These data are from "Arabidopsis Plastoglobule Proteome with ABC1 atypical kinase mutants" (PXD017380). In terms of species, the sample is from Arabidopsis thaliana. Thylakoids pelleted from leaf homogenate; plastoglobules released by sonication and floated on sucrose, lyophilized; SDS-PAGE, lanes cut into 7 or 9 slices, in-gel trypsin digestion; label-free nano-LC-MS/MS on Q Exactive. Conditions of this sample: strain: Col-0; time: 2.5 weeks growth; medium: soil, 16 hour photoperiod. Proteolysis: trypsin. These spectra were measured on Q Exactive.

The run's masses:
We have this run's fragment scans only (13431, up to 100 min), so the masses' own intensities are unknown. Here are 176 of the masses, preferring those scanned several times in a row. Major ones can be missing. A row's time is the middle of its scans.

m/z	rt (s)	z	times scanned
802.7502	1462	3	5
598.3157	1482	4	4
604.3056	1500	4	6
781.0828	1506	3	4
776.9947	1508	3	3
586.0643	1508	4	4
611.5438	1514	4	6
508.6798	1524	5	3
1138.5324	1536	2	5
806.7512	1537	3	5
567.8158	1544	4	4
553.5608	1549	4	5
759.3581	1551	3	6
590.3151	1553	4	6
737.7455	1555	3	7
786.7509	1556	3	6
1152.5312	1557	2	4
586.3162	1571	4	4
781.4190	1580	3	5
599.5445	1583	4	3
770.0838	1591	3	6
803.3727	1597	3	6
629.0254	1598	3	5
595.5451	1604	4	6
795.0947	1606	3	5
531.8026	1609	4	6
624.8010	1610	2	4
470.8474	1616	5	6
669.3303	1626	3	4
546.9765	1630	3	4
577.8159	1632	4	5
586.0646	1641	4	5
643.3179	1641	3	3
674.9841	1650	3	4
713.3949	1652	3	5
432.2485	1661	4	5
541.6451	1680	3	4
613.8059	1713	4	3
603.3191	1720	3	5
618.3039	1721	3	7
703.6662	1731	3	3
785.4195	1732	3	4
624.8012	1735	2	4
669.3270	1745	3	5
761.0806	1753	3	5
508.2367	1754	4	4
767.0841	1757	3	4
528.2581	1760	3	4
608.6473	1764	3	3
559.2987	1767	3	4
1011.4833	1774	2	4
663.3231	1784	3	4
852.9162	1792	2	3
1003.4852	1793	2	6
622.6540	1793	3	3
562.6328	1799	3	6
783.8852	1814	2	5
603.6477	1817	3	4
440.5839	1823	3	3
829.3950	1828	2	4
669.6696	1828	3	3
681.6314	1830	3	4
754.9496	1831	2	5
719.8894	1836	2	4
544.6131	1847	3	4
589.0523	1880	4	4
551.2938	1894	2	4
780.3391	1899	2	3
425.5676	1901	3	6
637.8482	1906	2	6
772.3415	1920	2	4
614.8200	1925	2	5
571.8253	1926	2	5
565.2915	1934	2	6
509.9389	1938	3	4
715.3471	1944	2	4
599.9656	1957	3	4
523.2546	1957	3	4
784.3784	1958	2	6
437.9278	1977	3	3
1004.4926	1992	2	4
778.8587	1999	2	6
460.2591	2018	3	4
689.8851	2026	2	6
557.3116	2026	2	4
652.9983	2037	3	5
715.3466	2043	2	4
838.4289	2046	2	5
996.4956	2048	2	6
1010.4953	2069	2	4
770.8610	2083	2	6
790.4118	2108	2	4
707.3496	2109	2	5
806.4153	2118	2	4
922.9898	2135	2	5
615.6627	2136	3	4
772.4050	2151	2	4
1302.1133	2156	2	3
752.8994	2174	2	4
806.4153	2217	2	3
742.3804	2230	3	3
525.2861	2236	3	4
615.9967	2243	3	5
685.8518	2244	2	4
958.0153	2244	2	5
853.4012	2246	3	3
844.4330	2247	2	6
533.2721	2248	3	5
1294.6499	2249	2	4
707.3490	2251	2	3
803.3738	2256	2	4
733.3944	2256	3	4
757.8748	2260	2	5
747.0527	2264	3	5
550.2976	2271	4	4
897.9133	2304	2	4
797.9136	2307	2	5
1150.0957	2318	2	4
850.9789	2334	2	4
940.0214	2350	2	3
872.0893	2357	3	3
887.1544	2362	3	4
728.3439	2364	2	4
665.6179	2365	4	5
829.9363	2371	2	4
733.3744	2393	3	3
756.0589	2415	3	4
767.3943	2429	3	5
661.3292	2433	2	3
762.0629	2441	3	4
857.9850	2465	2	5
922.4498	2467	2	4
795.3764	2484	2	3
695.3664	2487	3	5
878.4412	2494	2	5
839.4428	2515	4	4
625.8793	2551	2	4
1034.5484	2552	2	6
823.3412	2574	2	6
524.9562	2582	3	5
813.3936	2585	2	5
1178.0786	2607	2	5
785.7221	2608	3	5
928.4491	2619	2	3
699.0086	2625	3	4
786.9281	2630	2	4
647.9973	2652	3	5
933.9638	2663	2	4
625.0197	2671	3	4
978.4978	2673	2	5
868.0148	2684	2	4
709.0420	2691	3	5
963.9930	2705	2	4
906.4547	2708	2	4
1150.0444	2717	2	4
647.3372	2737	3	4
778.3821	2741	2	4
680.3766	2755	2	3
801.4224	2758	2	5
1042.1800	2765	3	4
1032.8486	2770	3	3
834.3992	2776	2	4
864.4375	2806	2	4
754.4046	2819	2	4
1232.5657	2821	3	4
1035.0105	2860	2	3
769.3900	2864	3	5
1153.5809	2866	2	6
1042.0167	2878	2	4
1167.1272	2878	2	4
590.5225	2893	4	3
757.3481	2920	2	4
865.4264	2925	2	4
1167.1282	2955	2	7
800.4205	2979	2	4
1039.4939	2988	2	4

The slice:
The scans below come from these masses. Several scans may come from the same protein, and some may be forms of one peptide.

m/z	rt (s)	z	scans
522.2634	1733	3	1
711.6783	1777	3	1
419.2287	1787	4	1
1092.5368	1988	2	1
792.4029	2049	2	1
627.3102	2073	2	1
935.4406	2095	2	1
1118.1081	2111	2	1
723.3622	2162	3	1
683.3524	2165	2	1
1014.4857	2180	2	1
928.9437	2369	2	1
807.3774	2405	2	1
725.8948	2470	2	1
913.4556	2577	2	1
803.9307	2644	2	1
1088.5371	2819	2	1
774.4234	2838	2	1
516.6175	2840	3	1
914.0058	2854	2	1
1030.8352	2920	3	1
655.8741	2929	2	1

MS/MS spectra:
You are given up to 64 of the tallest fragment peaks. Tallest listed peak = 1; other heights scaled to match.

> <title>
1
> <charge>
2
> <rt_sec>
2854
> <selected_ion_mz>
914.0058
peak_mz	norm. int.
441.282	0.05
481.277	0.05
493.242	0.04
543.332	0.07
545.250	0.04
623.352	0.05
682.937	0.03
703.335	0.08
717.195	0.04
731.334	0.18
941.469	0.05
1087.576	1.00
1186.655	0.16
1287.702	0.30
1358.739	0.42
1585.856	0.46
Top candidate: IQGGIATVPGFGWWPIK
Estimated confidence: 90%
Not ruled out: none found
Ions assigned: y4 543.33, y9 1087.58, y10 +V 1186.66, y11 +T 1287.70, y12 +A 1358.74, y15 +GGI 1585.86, b7-H2O 623.35, PGFGWW internal 731.33

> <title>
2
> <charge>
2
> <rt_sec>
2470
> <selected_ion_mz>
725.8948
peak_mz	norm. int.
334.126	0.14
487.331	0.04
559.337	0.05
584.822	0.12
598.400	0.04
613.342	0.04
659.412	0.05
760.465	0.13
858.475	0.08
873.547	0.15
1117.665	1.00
Top candidate: WM[+15.9949]PFISSVQVLK
Estimated confidence: 90%
Not ruled out: none found
Ions assigned: y4 487.33, y7 +SSV 760.47, y8 +I 873.55, y10 +PF 1117.67, y10^2 559.34, b2 +WM[+15.9949] 334.13

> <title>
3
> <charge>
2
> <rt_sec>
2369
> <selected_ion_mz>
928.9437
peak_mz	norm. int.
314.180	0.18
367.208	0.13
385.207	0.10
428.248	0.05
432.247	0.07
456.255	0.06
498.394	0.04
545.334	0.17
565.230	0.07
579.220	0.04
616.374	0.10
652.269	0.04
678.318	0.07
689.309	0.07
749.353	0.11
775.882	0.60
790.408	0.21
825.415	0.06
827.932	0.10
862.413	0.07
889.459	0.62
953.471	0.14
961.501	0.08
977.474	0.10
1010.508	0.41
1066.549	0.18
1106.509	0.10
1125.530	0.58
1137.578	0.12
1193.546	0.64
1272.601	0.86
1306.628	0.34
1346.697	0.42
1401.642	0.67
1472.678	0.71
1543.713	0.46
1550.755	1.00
Top candidate: ELAAAEFDGYC[+71.0371]AGELVK
Estimated confidence: 90%
Not ruled out: none found
Ions assigned: y5 545.33, y6 +A 616.37, y7 +C[+71.0371] 790.41, y8 +Y 953.47, y9 +G 1010.51, y10 +D 1125.53, y11 +F 1272.60, y12 +E 1401.64, y13 +A 1472.68, y14 +A 1543.71, b4 385.21

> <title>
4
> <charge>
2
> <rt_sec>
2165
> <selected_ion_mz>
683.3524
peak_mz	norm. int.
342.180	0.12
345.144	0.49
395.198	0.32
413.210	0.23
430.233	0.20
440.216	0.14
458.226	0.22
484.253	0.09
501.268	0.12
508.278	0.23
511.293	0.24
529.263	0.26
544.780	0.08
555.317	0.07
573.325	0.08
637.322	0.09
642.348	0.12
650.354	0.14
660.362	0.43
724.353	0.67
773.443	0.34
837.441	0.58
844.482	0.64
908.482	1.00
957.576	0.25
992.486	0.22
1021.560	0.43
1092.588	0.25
Top candidate: SGEALAISELTM[+15.9949]K
Estimated confidence: 99%
Not ruled out: none found
Ions assigned: y3 +TM[+15.9949]K 395.20, y4 +L 508.28, y5 +E 637.32, y6 +S 724.35, y7 +I 837.44, y8 +A 908.48, y9 +L 1021.56, y9^2 511.29, y10 +A 1092.59, b4 345.14, b5 +L 458.23, b6 +A 529.26, b7 +I 642.35, y5-CH4SO 573.33, y6-CH4SO 660.36, y7-CH4SO 773.44, y8-CH4SO 844.48, b5-H2O 440.22, a5 430.23, a6 501.27

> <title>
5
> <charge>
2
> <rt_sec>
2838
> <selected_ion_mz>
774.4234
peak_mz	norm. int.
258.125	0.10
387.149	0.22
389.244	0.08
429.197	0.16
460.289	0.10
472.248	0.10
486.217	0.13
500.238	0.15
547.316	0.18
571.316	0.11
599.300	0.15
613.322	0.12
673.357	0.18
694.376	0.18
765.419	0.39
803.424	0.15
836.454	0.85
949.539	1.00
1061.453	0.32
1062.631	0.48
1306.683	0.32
Top candidate: VAADEILAAFSAIEK
Estimated confidence: 99%
Not ruled out: none found
Ions assigned: y3 +IEK 389.24, y5 +SA 547.32, y6 +F 694.38, y7 +A 765.42, y8 +A 836.45, y9 +L 949.54, y10 +I 1062.63, y12 +DE 1306.68, b5 486.22, b6 +I 599.30, AADE internal 387.15, ADEI internal 429.20

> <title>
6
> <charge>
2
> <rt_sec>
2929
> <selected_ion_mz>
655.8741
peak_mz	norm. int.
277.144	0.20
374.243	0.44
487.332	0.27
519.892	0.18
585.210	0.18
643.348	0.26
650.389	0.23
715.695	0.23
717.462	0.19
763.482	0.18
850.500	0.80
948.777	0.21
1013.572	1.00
Top candidate: [+42.0106]-AAIYSLYIINK
Estimated confidence: 99%
Not ruled out: none found
Ions assigned: y3 +INK 374.24, y4 +I 487.33, y5 +Y 650.39, y6 +L 763.48, y7 +S 850.50, y8 +Y 1013.57, b6-H2O 643.35

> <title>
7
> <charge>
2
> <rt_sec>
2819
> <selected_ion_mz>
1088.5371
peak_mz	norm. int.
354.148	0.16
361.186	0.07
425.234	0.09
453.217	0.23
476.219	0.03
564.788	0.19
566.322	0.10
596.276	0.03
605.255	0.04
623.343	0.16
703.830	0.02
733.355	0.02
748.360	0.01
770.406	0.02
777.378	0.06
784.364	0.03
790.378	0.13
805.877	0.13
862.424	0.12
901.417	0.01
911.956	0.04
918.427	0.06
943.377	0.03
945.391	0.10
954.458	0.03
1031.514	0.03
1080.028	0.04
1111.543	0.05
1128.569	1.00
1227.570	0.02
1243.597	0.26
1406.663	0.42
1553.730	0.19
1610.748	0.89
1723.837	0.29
Top candidate: [-17.0265]-QIEVLGFYDPLQGKEDADR
Estimated confidence: 99%
Not ruled out: none found
Ions assigned: y3 +ADR 361.19, y4 +D 476.22, y5 +E 605.26, y6 +K 733.36, y7 +G 790.38, y8 +Q 918.43, y9 +L 1031.51, y10 +P 1128.57, y10^2 564.79, y11 +D 1243.60, y12 +Y 1406.66, y12^2 703.83, y13 +F 1553.73, y13^2 777.38, y14 +G 1610.75, y14^2 805.88, y15 +L 1723.84, y15^2 862.42, y16^2 +V 911.96, b5 566.32, b6 +G 623.34, b7 +F 770.41, y8-NH3 901.42, y10-NH3 1111.54, precursor-NH3^2 1080.03

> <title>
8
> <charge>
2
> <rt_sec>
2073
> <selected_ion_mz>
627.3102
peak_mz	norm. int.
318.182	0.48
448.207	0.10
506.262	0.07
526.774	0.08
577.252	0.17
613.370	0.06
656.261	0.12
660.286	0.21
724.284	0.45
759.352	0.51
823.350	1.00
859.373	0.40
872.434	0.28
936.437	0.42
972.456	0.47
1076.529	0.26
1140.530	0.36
Top candidate: LGFIVM[+15.9949]EDEGK
Estimated confidence: 99%
Not ruled out: none found
Ions assigned: y4 448.21, y5 +E 577.25, y6 +M[+15.9949] 724.28, y7 +V 823.35, y8 +I 936.44, y10 +GF 1140.53, b3 +LGF 318.18, y6-CH4SO 660.29, y7-CH4SO 759.35, y8-CH4SO 872.43, y10-CH4SO 1076.53, b6-CH4SO 613.37

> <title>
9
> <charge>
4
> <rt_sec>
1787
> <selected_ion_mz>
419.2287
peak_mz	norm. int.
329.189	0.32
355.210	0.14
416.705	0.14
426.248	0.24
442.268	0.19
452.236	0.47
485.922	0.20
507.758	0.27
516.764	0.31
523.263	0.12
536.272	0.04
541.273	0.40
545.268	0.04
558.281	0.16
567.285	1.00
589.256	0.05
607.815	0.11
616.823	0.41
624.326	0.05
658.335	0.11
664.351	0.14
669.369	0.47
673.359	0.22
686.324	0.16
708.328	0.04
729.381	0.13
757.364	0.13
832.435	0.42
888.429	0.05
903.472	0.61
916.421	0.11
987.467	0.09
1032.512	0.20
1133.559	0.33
Top candidate: LSQLVTEAYKDAHAK
Estimated confidence: 99%
Not ruled out: none found
Ions assigned: y3 +HAK 355.21, y4 +A 426.25, y5 +D 541.27, y6 +K 669.37, y7 +Y 832.44, y8 +A 903.47, y8^2 452.24, y9 +E 1032.51, y9^2 516.76, y10 +T 1133.56, y10^2 567.29, y11^2 +V 616.82, y12^2 +L 673.36, b4 442.27, y5-H2O 523.26, y9-H2O^2 507.76, y10-H2O^2 558.28, y11-H2O^2 607.82, y12-H2O^2 664.35

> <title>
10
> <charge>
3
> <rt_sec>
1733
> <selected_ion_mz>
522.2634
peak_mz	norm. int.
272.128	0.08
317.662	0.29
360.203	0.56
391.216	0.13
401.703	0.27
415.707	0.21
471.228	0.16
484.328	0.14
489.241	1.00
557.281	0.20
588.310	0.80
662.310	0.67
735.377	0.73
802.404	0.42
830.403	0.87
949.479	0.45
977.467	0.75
Top candidate: AYRPC[+71.0371]PAFVEAGGR
Estimated confidence: 40%
Not ruled out: none of these, 60%
Ions assigned: y4 360.20, y5 +E 489.24, y6 +V 588.31, y7 +F 735.38, b3 +AYR 391.22, b5 +PC[+71.0371] 662.31, b7 +PA 830.40, b7^2 415.71, b8 +F 977.47, b4-NH3 471.23, a7 802.40, a8 949.48

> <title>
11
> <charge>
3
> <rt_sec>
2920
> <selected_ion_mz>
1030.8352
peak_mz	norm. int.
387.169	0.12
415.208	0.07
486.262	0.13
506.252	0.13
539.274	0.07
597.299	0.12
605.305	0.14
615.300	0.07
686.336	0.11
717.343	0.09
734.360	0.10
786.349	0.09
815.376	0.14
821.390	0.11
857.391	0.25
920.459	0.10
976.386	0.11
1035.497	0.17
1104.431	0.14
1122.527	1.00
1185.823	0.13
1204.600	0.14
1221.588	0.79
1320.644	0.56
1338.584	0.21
Top candidate: AESVVEAEPETTDIEAVVVSDVSEVTEEK
Estimated confidence: 90%
Not ruled out: none found
Ions assigned: y4 506.25, y5 +V 605.31, y6 +E 734.36, y7 +S 821.39, y8 +V 920.46, y9 +D 1035.50, y10 +S 1122.53, y11 +V 1221.59, y12 +V 1320.64, b5 486.26, b6 +E 615.30, b7 +A 686.34, b8 +E 815.38, y6-NH3 717.34, b6-H2O 597.30

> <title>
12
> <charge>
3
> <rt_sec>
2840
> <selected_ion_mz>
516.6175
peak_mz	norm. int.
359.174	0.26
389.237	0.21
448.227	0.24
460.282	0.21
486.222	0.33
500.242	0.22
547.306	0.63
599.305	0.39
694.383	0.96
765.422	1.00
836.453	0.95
Same neutral mass as scan 5, in a different charge state and at about the same time. Recurring here: scan 5's b5, b6, y3, y5, y6, y7 and y8.
Top candidate: VAADEILAAFSAIEK
Estimated confidence: 99%
Not ruled out: none found
Ions assigned: y3 +IEK 389.24, y4 +A 460.28, y5 +S 547.31, y6 +F 694.38, y7 +A 765.42, y8 +A 836.45, b5 486.22, b6 +I 599.31

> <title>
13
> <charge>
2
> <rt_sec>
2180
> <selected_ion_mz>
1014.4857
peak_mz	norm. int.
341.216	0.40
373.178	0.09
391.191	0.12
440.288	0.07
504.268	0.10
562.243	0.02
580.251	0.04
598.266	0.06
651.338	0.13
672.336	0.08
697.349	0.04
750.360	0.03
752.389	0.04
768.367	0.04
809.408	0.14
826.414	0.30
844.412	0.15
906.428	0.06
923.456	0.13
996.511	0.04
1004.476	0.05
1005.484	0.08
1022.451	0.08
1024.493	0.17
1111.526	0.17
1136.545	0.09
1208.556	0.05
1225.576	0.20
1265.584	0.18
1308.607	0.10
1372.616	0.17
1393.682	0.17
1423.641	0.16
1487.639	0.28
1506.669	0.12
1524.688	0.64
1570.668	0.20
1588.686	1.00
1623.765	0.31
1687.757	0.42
Top candidate: NLLVTDM[+15.9949]NSTNGTFIEDK
Estimated confidence: 99%
Not ruled out: none found
Ions assigned: y4 504.27, y5 +F 651.34, y6 +T 752.39, y7 +G 809.41, y8 +N 923.46, y9 +T 1024.49, y10 +S 1111.53, y11 +N 1225.58, y12 +M[+15.9949] 1372.62, y13 +D 1487.64, y14 +T 1588.69, y15 +V 1687.76, b3 +NLL 341.22, b4 +V 440.29, b9 1004.48, y3-H2O 373.18, y8-NH3 906.43, y11-NH3 1208.56, y12-CH4SO 1308.61, y13-CH4SO 1423.64, y14-CH4SO 1524.69, y14-H2O 1570.67, y15-CH4SO 1623.77, precursor-H2O^2 1005.48

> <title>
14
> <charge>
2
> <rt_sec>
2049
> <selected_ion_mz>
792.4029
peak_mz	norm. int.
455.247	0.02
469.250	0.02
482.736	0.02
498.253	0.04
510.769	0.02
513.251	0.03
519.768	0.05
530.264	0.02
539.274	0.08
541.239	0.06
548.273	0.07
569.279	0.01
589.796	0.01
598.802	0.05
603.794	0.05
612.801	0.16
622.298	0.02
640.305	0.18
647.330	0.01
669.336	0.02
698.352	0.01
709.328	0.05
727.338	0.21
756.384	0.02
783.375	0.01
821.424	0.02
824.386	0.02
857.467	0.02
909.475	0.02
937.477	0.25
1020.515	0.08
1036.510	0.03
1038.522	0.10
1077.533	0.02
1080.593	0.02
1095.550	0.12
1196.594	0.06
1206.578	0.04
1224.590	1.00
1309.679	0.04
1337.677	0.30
Top candidate: STSQHVSPITGEILN[+0.9840]
Estimated confidence: 98%
Not ruled out: none found
Ions assigned: y6 647.33, y8 +PI 857.47, y13^2 698.35, b5 541.24, b6 +V 640.31, b7 +S 727.34, b8 +P 824.39, b9 +I 937.48, b9^2 469.25, b10 +T 1038.52, b10^2 519.77, b11 +G 1095.55, b11^2 548.27, b12 +E 1224.59, b12^2 612.80, b13 +I 1337.68, b13^2 669.34, b6-H2O 622.30, b7-H2O 709.33, b10-H2O 1020.52, b10-H2O^2 510.77, b11-H2O 1077.53, b11-H2O^2 539.27, b12-H2O 1206.58, b12-H2O^2 603.79, a12 1196.59, a13 1309.68

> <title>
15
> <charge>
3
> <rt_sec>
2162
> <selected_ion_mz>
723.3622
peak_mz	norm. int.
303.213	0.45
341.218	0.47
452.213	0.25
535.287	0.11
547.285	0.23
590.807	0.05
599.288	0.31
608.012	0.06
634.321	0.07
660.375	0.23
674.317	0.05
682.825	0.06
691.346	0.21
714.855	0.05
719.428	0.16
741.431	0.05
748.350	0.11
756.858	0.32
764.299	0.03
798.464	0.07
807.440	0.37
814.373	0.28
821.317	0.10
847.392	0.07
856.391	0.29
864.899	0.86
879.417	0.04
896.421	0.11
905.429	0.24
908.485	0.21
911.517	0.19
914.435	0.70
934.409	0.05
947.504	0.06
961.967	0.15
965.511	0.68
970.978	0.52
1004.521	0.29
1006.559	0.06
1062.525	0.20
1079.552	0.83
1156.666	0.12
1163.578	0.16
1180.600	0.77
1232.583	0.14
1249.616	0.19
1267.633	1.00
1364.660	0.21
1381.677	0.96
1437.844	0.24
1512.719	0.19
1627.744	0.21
Compared with scan 13, this peptide measures about 140.11 Da heavier. Shared peaks include that scan's b3. Shifted by that mass: that scan's y12 to 1512.72 (y13 here), y13 to 1627.74 (y14 here).
Top candidate: NLLVTDMNSTNGTFIEDKR
Estimated confidence: 99%
Not ruled out: none found
Ions assigned: y2 +KR 303.21, y4 +ED 547.29, y5 +I 660.38, y6 +F 807.44, y7 +T 908.49, y8 +G 965.51, y9 +N 1079.55, y10 +T 1180.60, y10^2 590.81, y11 +S 1267.63, y11^2 634.32, y12 +N 1381.68, y12^2 691.35, y13 +M 1512.72, y13^2 756.86, y14 +D 1627.74, y14^2 814.37, y15^2 +T 864.90, y16^2 +V 914.44, y17^2 +L 970.98, b3 +NLL 341.22, y8-H2O 947.50, y9-NH3 1062.53, y10-NH3 1163.58, y11-H2O 1249.62, y12-NH3 1364.66, y12-NH3^2 682.83, y13-NH3^2 748.35, y15-NH3^2 856.39, y16-H2O^2 905.43, y17-H2O^2 961.97

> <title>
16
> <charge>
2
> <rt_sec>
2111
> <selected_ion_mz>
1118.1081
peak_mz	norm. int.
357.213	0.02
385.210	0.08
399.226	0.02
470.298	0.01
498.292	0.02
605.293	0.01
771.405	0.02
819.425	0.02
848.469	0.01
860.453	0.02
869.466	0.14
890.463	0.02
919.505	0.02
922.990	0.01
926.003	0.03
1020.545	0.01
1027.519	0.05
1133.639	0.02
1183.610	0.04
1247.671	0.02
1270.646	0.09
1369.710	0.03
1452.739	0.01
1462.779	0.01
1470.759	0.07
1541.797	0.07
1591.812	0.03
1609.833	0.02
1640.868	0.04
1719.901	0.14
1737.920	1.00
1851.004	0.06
Top candidate: ADVVIPVATVSGVHATINTNEK
Estimated confidence: 99%
Not ruled out: none found
Ions assigned: y5 605.29, y7 +TI 819.43, y8 +A 890.46, y9 +H 1027.52, y11 +GV 1183.61, y12 +S 1270.65, y13 +V 1369.71, y14 +T 1470.76, y15 +A 1541.80, y15^2 771.41, y16 +V 1640.87, y17 +P 1737.92, y17^2 869.47, y18 +I 1851.00, y18^2 926.00, b4 385.21, b5 +I 498.29, y14-H2O 1452.74, y17-H2O 1719.90, y17-H2O^2 860.45, a4 357.21, a5 470.30

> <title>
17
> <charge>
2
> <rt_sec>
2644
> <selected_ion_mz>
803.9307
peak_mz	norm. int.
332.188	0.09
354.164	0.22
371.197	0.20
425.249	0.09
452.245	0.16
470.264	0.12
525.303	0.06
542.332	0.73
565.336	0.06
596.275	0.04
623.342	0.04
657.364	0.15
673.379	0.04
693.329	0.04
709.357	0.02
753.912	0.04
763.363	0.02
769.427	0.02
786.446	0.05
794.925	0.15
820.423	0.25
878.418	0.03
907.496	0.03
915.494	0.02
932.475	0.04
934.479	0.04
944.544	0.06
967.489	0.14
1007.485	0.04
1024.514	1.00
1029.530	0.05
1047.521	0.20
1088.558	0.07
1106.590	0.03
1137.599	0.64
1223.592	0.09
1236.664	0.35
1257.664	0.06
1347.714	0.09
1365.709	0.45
Top candidate: QIEVLGFYDPLQGK
Estimated confidence: 99%
Not ruled out: none found
Ions assigned: y3 +QGK 332.19, y5 +PL 542.33, y6 +D 657.36, y7 +Y 820.42, y8 +F 967.49, y9 +G 1024.51, y10 +L 1137.60, y11 +V 1236.66, y12 +E 1365.71, b3 +QIE 371.20, b4 +V 470.26, y5-NH3 525.30, y9-NH3 1007.49, y12-H2O 1347.71, b3-NH3 354.16, b4-H2O 452.25, b5-H2O 565.34, b6-NH3 623.34, b7-H2O 769.43, b8-H2O 932.48, b9-H2O 1047.52, b11-H2O 1257.66, precursor-H2O^2 794.93

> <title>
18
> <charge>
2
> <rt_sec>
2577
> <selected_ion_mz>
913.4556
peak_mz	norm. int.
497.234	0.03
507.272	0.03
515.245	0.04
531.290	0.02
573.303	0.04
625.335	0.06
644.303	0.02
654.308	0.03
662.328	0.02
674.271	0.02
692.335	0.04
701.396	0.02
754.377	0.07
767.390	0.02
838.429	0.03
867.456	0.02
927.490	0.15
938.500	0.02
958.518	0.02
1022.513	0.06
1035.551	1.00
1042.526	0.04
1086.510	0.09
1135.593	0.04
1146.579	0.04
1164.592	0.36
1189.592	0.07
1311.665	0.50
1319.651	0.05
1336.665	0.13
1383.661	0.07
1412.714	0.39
Top candidate: AVDQTFEPAIEYLSSR
Estimated confidence: 99%
Not ruled out: none found
Ions assigned: y5 625.34, y6 +E 754.38, y7 +I 867.46, y8 +A 938.50, y9 +P 1035.55, y10 +E 1164.59, y11 +F 1311.67, y12 +T 1412.71, b5 515.25, y10-H2O 1146.58, b5-H2O 497.23, b6-H2O 644.30
Apparently also in the isolation window: IFTQFFDPEGIANAQK (2+, m/z 913.46): y5 531.29, y7 701.40, y9 927.49, y10 1042.53, y11 1189.59, y12 1336.67

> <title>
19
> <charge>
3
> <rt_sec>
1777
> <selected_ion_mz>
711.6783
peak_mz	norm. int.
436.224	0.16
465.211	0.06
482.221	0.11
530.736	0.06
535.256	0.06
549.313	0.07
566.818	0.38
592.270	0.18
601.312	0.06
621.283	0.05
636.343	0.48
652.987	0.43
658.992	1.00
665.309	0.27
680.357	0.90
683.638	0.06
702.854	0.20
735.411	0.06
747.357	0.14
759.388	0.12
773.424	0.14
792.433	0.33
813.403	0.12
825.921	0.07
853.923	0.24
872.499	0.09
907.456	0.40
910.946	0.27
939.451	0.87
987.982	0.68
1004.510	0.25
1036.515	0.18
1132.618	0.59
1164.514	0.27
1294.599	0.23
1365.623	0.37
Top candidate: ASPGNGGVKAEEEDGVSLGTMK
Estimated confidence: 99%
Not ruled out: none found
Ions assigned: y4 436.22, y5 +L 549.31, y6 +S 636.34, y7 +V 735.41, y8 +G 792.43, y9 +D 907.46, y10 +E 1036.52, y12 +EE 1294.60, y13 +A 1365.62, y14^2 +K 747.36, y17^2 +GGV 853.92, y18^2 +N 910.95, y19^2 +G 939.45, y20^2 +P 987.98, y20^3 658.99

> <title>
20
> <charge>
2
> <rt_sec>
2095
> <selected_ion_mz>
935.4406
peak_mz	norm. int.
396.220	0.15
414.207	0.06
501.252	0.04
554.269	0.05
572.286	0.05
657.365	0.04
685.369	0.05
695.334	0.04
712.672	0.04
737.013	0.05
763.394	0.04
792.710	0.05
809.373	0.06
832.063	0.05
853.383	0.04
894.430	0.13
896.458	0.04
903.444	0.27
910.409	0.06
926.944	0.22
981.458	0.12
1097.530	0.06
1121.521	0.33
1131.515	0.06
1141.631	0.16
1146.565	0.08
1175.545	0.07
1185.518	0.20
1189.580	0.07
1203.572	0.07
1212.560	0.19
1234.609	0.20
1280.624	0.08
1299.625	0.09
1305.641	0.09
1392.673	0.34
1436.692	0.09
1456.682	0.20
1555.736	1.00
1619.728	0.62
Top candidate: HLYSAIGM[+15.9949]ATNGWYNR
Estimated confidence: 99%
Not ruled out: none found
Ions assigned: y5 695.33, y6 +N 809.37, y7 +T 910.41, y8 +A 981.46, y10 +GM[+15.9949] 1185.52, y13 +SAI 1456.68, y14 +Y 1619.73, b3 +HLY 414.21, b4 +S 501.25, b5 +A 572.29, b6 +I 685.37, b11 1175.55, y10-CH4SO 1121.52, y11-CH4SO 1234.61, y12-CH4SO 1305.64, y13-CH4SO 1392.67, y14-CH4SO 1555.74, b5-H2O 554.27, precursor-CH4SO^2 903.44

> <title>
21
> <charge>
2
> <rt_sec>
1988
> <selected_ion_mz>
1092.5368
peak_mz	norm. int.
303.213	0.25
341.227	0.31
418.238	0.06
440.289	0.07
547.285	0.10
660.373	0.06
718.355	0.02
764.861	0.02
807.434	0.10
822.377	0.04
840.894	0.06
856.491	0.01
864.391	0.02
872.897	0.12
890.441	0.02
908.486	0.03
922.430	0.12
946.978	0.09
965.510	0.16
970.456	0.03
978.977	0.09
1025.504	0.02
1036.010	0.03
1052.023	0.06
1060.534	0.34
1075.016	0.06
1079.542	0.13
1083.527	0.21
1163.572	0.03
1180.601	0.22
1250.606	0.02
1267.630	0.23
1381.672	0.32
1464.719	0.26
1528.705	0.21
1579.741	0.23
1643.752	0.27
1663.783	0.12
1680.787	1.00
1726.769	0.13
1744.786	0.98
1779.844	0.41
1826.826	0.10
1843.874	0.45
Against scan 15, the neutral mass is about 15.99 Da heavier. The peaks in common include scan 15's y5, y6, y7, y8, y9, y10, y11 and y12. Shifted by that mass, divided by the ion's charge: that scan's y13 to 1528.71, y13^2 to 764.86, y14 to 1643.75, y14^2 to 822.38, y15^2 to 872.90.
Top candidate: NLLVTDM[+15.9949]NSTNGTFIEDKR
Estimated confidence: 99%
Not ruled out: none found
Ions assigned: y2 +KR 303.21, y3 +D 418.24, y4 +E 547.29, y5 +I 660.37, y6 +F 807.43, y7 +T 908.49, y8 +G 965.51, y9 +N 1079.54, y10 +T 1180.60, y11 +S 1267.63, y12 +N 1381.67, y13 +M[+15.9949] 1528.71, y13^2 764.86, y14 +D 1643.75, y14^2 822.38, y15 +T 1744.79, y15^2 872.90, y16 +V 1843.87, y16^2 922.43, y17^2 +L 978.98, b4 440.29, y10-NH3 1163.57, y11-NH3 1250.61, y13-CH4SO 1464.72, y14-CH4SO 1579.74, y15-CH4SO 1680.79, y15-H2O 1726.77, y15-CH4SO^2 840.89, y15-NH3^2 864.39, y16-NH3 1826.83, y17-CH4SO^2 946.98, y17-NH3^2 970.46, precursor-CH4SO^2 1060.53, precursor-H2O^2 1083.53

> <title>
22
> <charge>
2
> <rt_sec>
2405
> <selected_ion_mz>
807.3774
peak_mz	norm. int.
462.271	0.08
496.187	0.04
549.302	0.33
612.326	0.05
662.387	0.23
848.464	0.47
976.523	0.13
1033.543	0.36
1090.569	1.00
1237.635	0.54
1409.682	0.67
Top candidate: GM[+15.9949]GDFGGQWLSSVTR
Estimated confidence: 99%
Not ruled out: none found
Ions assigned: y4 462.27, y5 +S 549.30, y6 +L 662.39, y7 +W 848.46, y8 +Q 976.52, y9 +G 1033.54, y10 +G 1090.57, y11 +F 1237.64, y13 +GD 1409.68

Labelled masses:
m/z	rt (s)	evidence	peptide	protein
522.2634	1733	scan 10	AYRPC[+71.0371]PAFVEAGGR (only a guess)	Uncharacterized protein (A0A5S9YA27), if the peptide is right
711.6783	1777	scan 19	ASPGNGGVKAEEEDGVSLGTMK	Uncharacterized protein At2g36145 (Q67XT7)
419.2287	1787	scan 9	LSQLVTEAYKDAHAK	STIC2
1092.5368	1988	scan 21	NLLVTDM[+15.9949]NSTNGTFIEDKR	hypothetical protein (A0A7G2EBX1)
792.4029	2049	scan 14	STSQHVSPITGEILN[+0.9840]	RPS16-1
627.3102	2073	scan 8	LGFIVM[+15.9949]EDEGK	Uncharacterized protein At2g36145 (Q67XT7)
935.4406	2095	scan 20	HLYSAIGM[+15.9949]ATNGWYNR	PPD3
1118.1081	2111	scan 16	ADVVIPVATVSGVHATINTNEK	hypothetical protein (A0A7G2EBX1)
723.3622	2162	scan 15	NLLVTDMNSTNGTFIEDKR	hypothetical protein (A0A7G2EBX1)
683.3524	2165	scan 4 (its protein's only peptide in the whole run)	SGEALAISELTM[+15.9949]K	ALT3 (rests on one peptide)
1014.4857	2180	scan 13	NLLVTDM[+15.9949]NSTNGTFIEDK	hypothetical protein (A0A7G2EBX1)
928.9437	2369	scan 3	ELAAAEFDGYC[+71.0371]AGELVK	STIC2
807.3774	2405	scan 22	GM[+15.9949]GDFGGQWLSSVTR	ndhM
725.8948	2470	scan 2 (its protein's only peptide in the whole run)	WM[+15.9949]PFISSVQVLK	Polyketide cyclase/dehydrase and lipid transport superfamily protein (Q94K52) (rests on one peptide)
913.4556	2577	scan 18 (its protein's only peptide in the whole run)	AVDQTFEPAIEYLSSR	hypothetical protein (A0A7G2EEJ6) (rests on one peptide)
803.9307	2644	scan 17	QIEVLGFYDPLQGK	RPS16-1
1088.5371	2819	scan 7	[-17.0265]-QIEVLGFYDPLQGKEDADR	RPS16-1
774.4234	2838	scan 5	VAADEILAAFSAIEK	hypothetical protein (A0A7G2DXL7)
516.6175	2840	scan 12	VAADEILAAFSAIEK	hypothetical protein (A0A7G2DXL7)
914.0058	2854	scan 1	IQGGIATVPGFGWWPIK	Uncharacterized protein (A0A5S9YA27)
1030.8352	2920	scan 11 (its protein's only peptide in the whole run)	AESVVEAEPETTDIEAVVVSDVSEVTEEK	RPL21 (rests on one peptide)
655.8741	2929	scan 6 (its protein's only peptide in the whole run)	[+42.0106]-AAIYSLYIINK	TRAPPC4 (rests on one peptide)

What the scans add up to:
- Scans 3 and 9: 2 peptides of Nucleoid-associated protein At2g24020, chloroplastic (STIC2, O82230). These scans cover residues 99-115 and 141-155 of its 182 residues.
- Scans 7, 14 and 17: 3 peptides of Small ribosomal subunit protein bS16cy (RPS16-1, O65686). These scans cover residues 33-51 and 99-113 of its 113 residues.
- Scans 8 and 19: 2 peptides of Uncharacterized protein At2g36145 (At2g36145, Q67XT7). These scans cover residues 56-77 and 121-131 of its 189 residues.
- Scans 13, 15, 16 and 21: 3 peptides of hypothetical protein (AT9943_LOCUS7317, A0A7G2EBX1). These scans cover residues 757-797 of its 840 residues.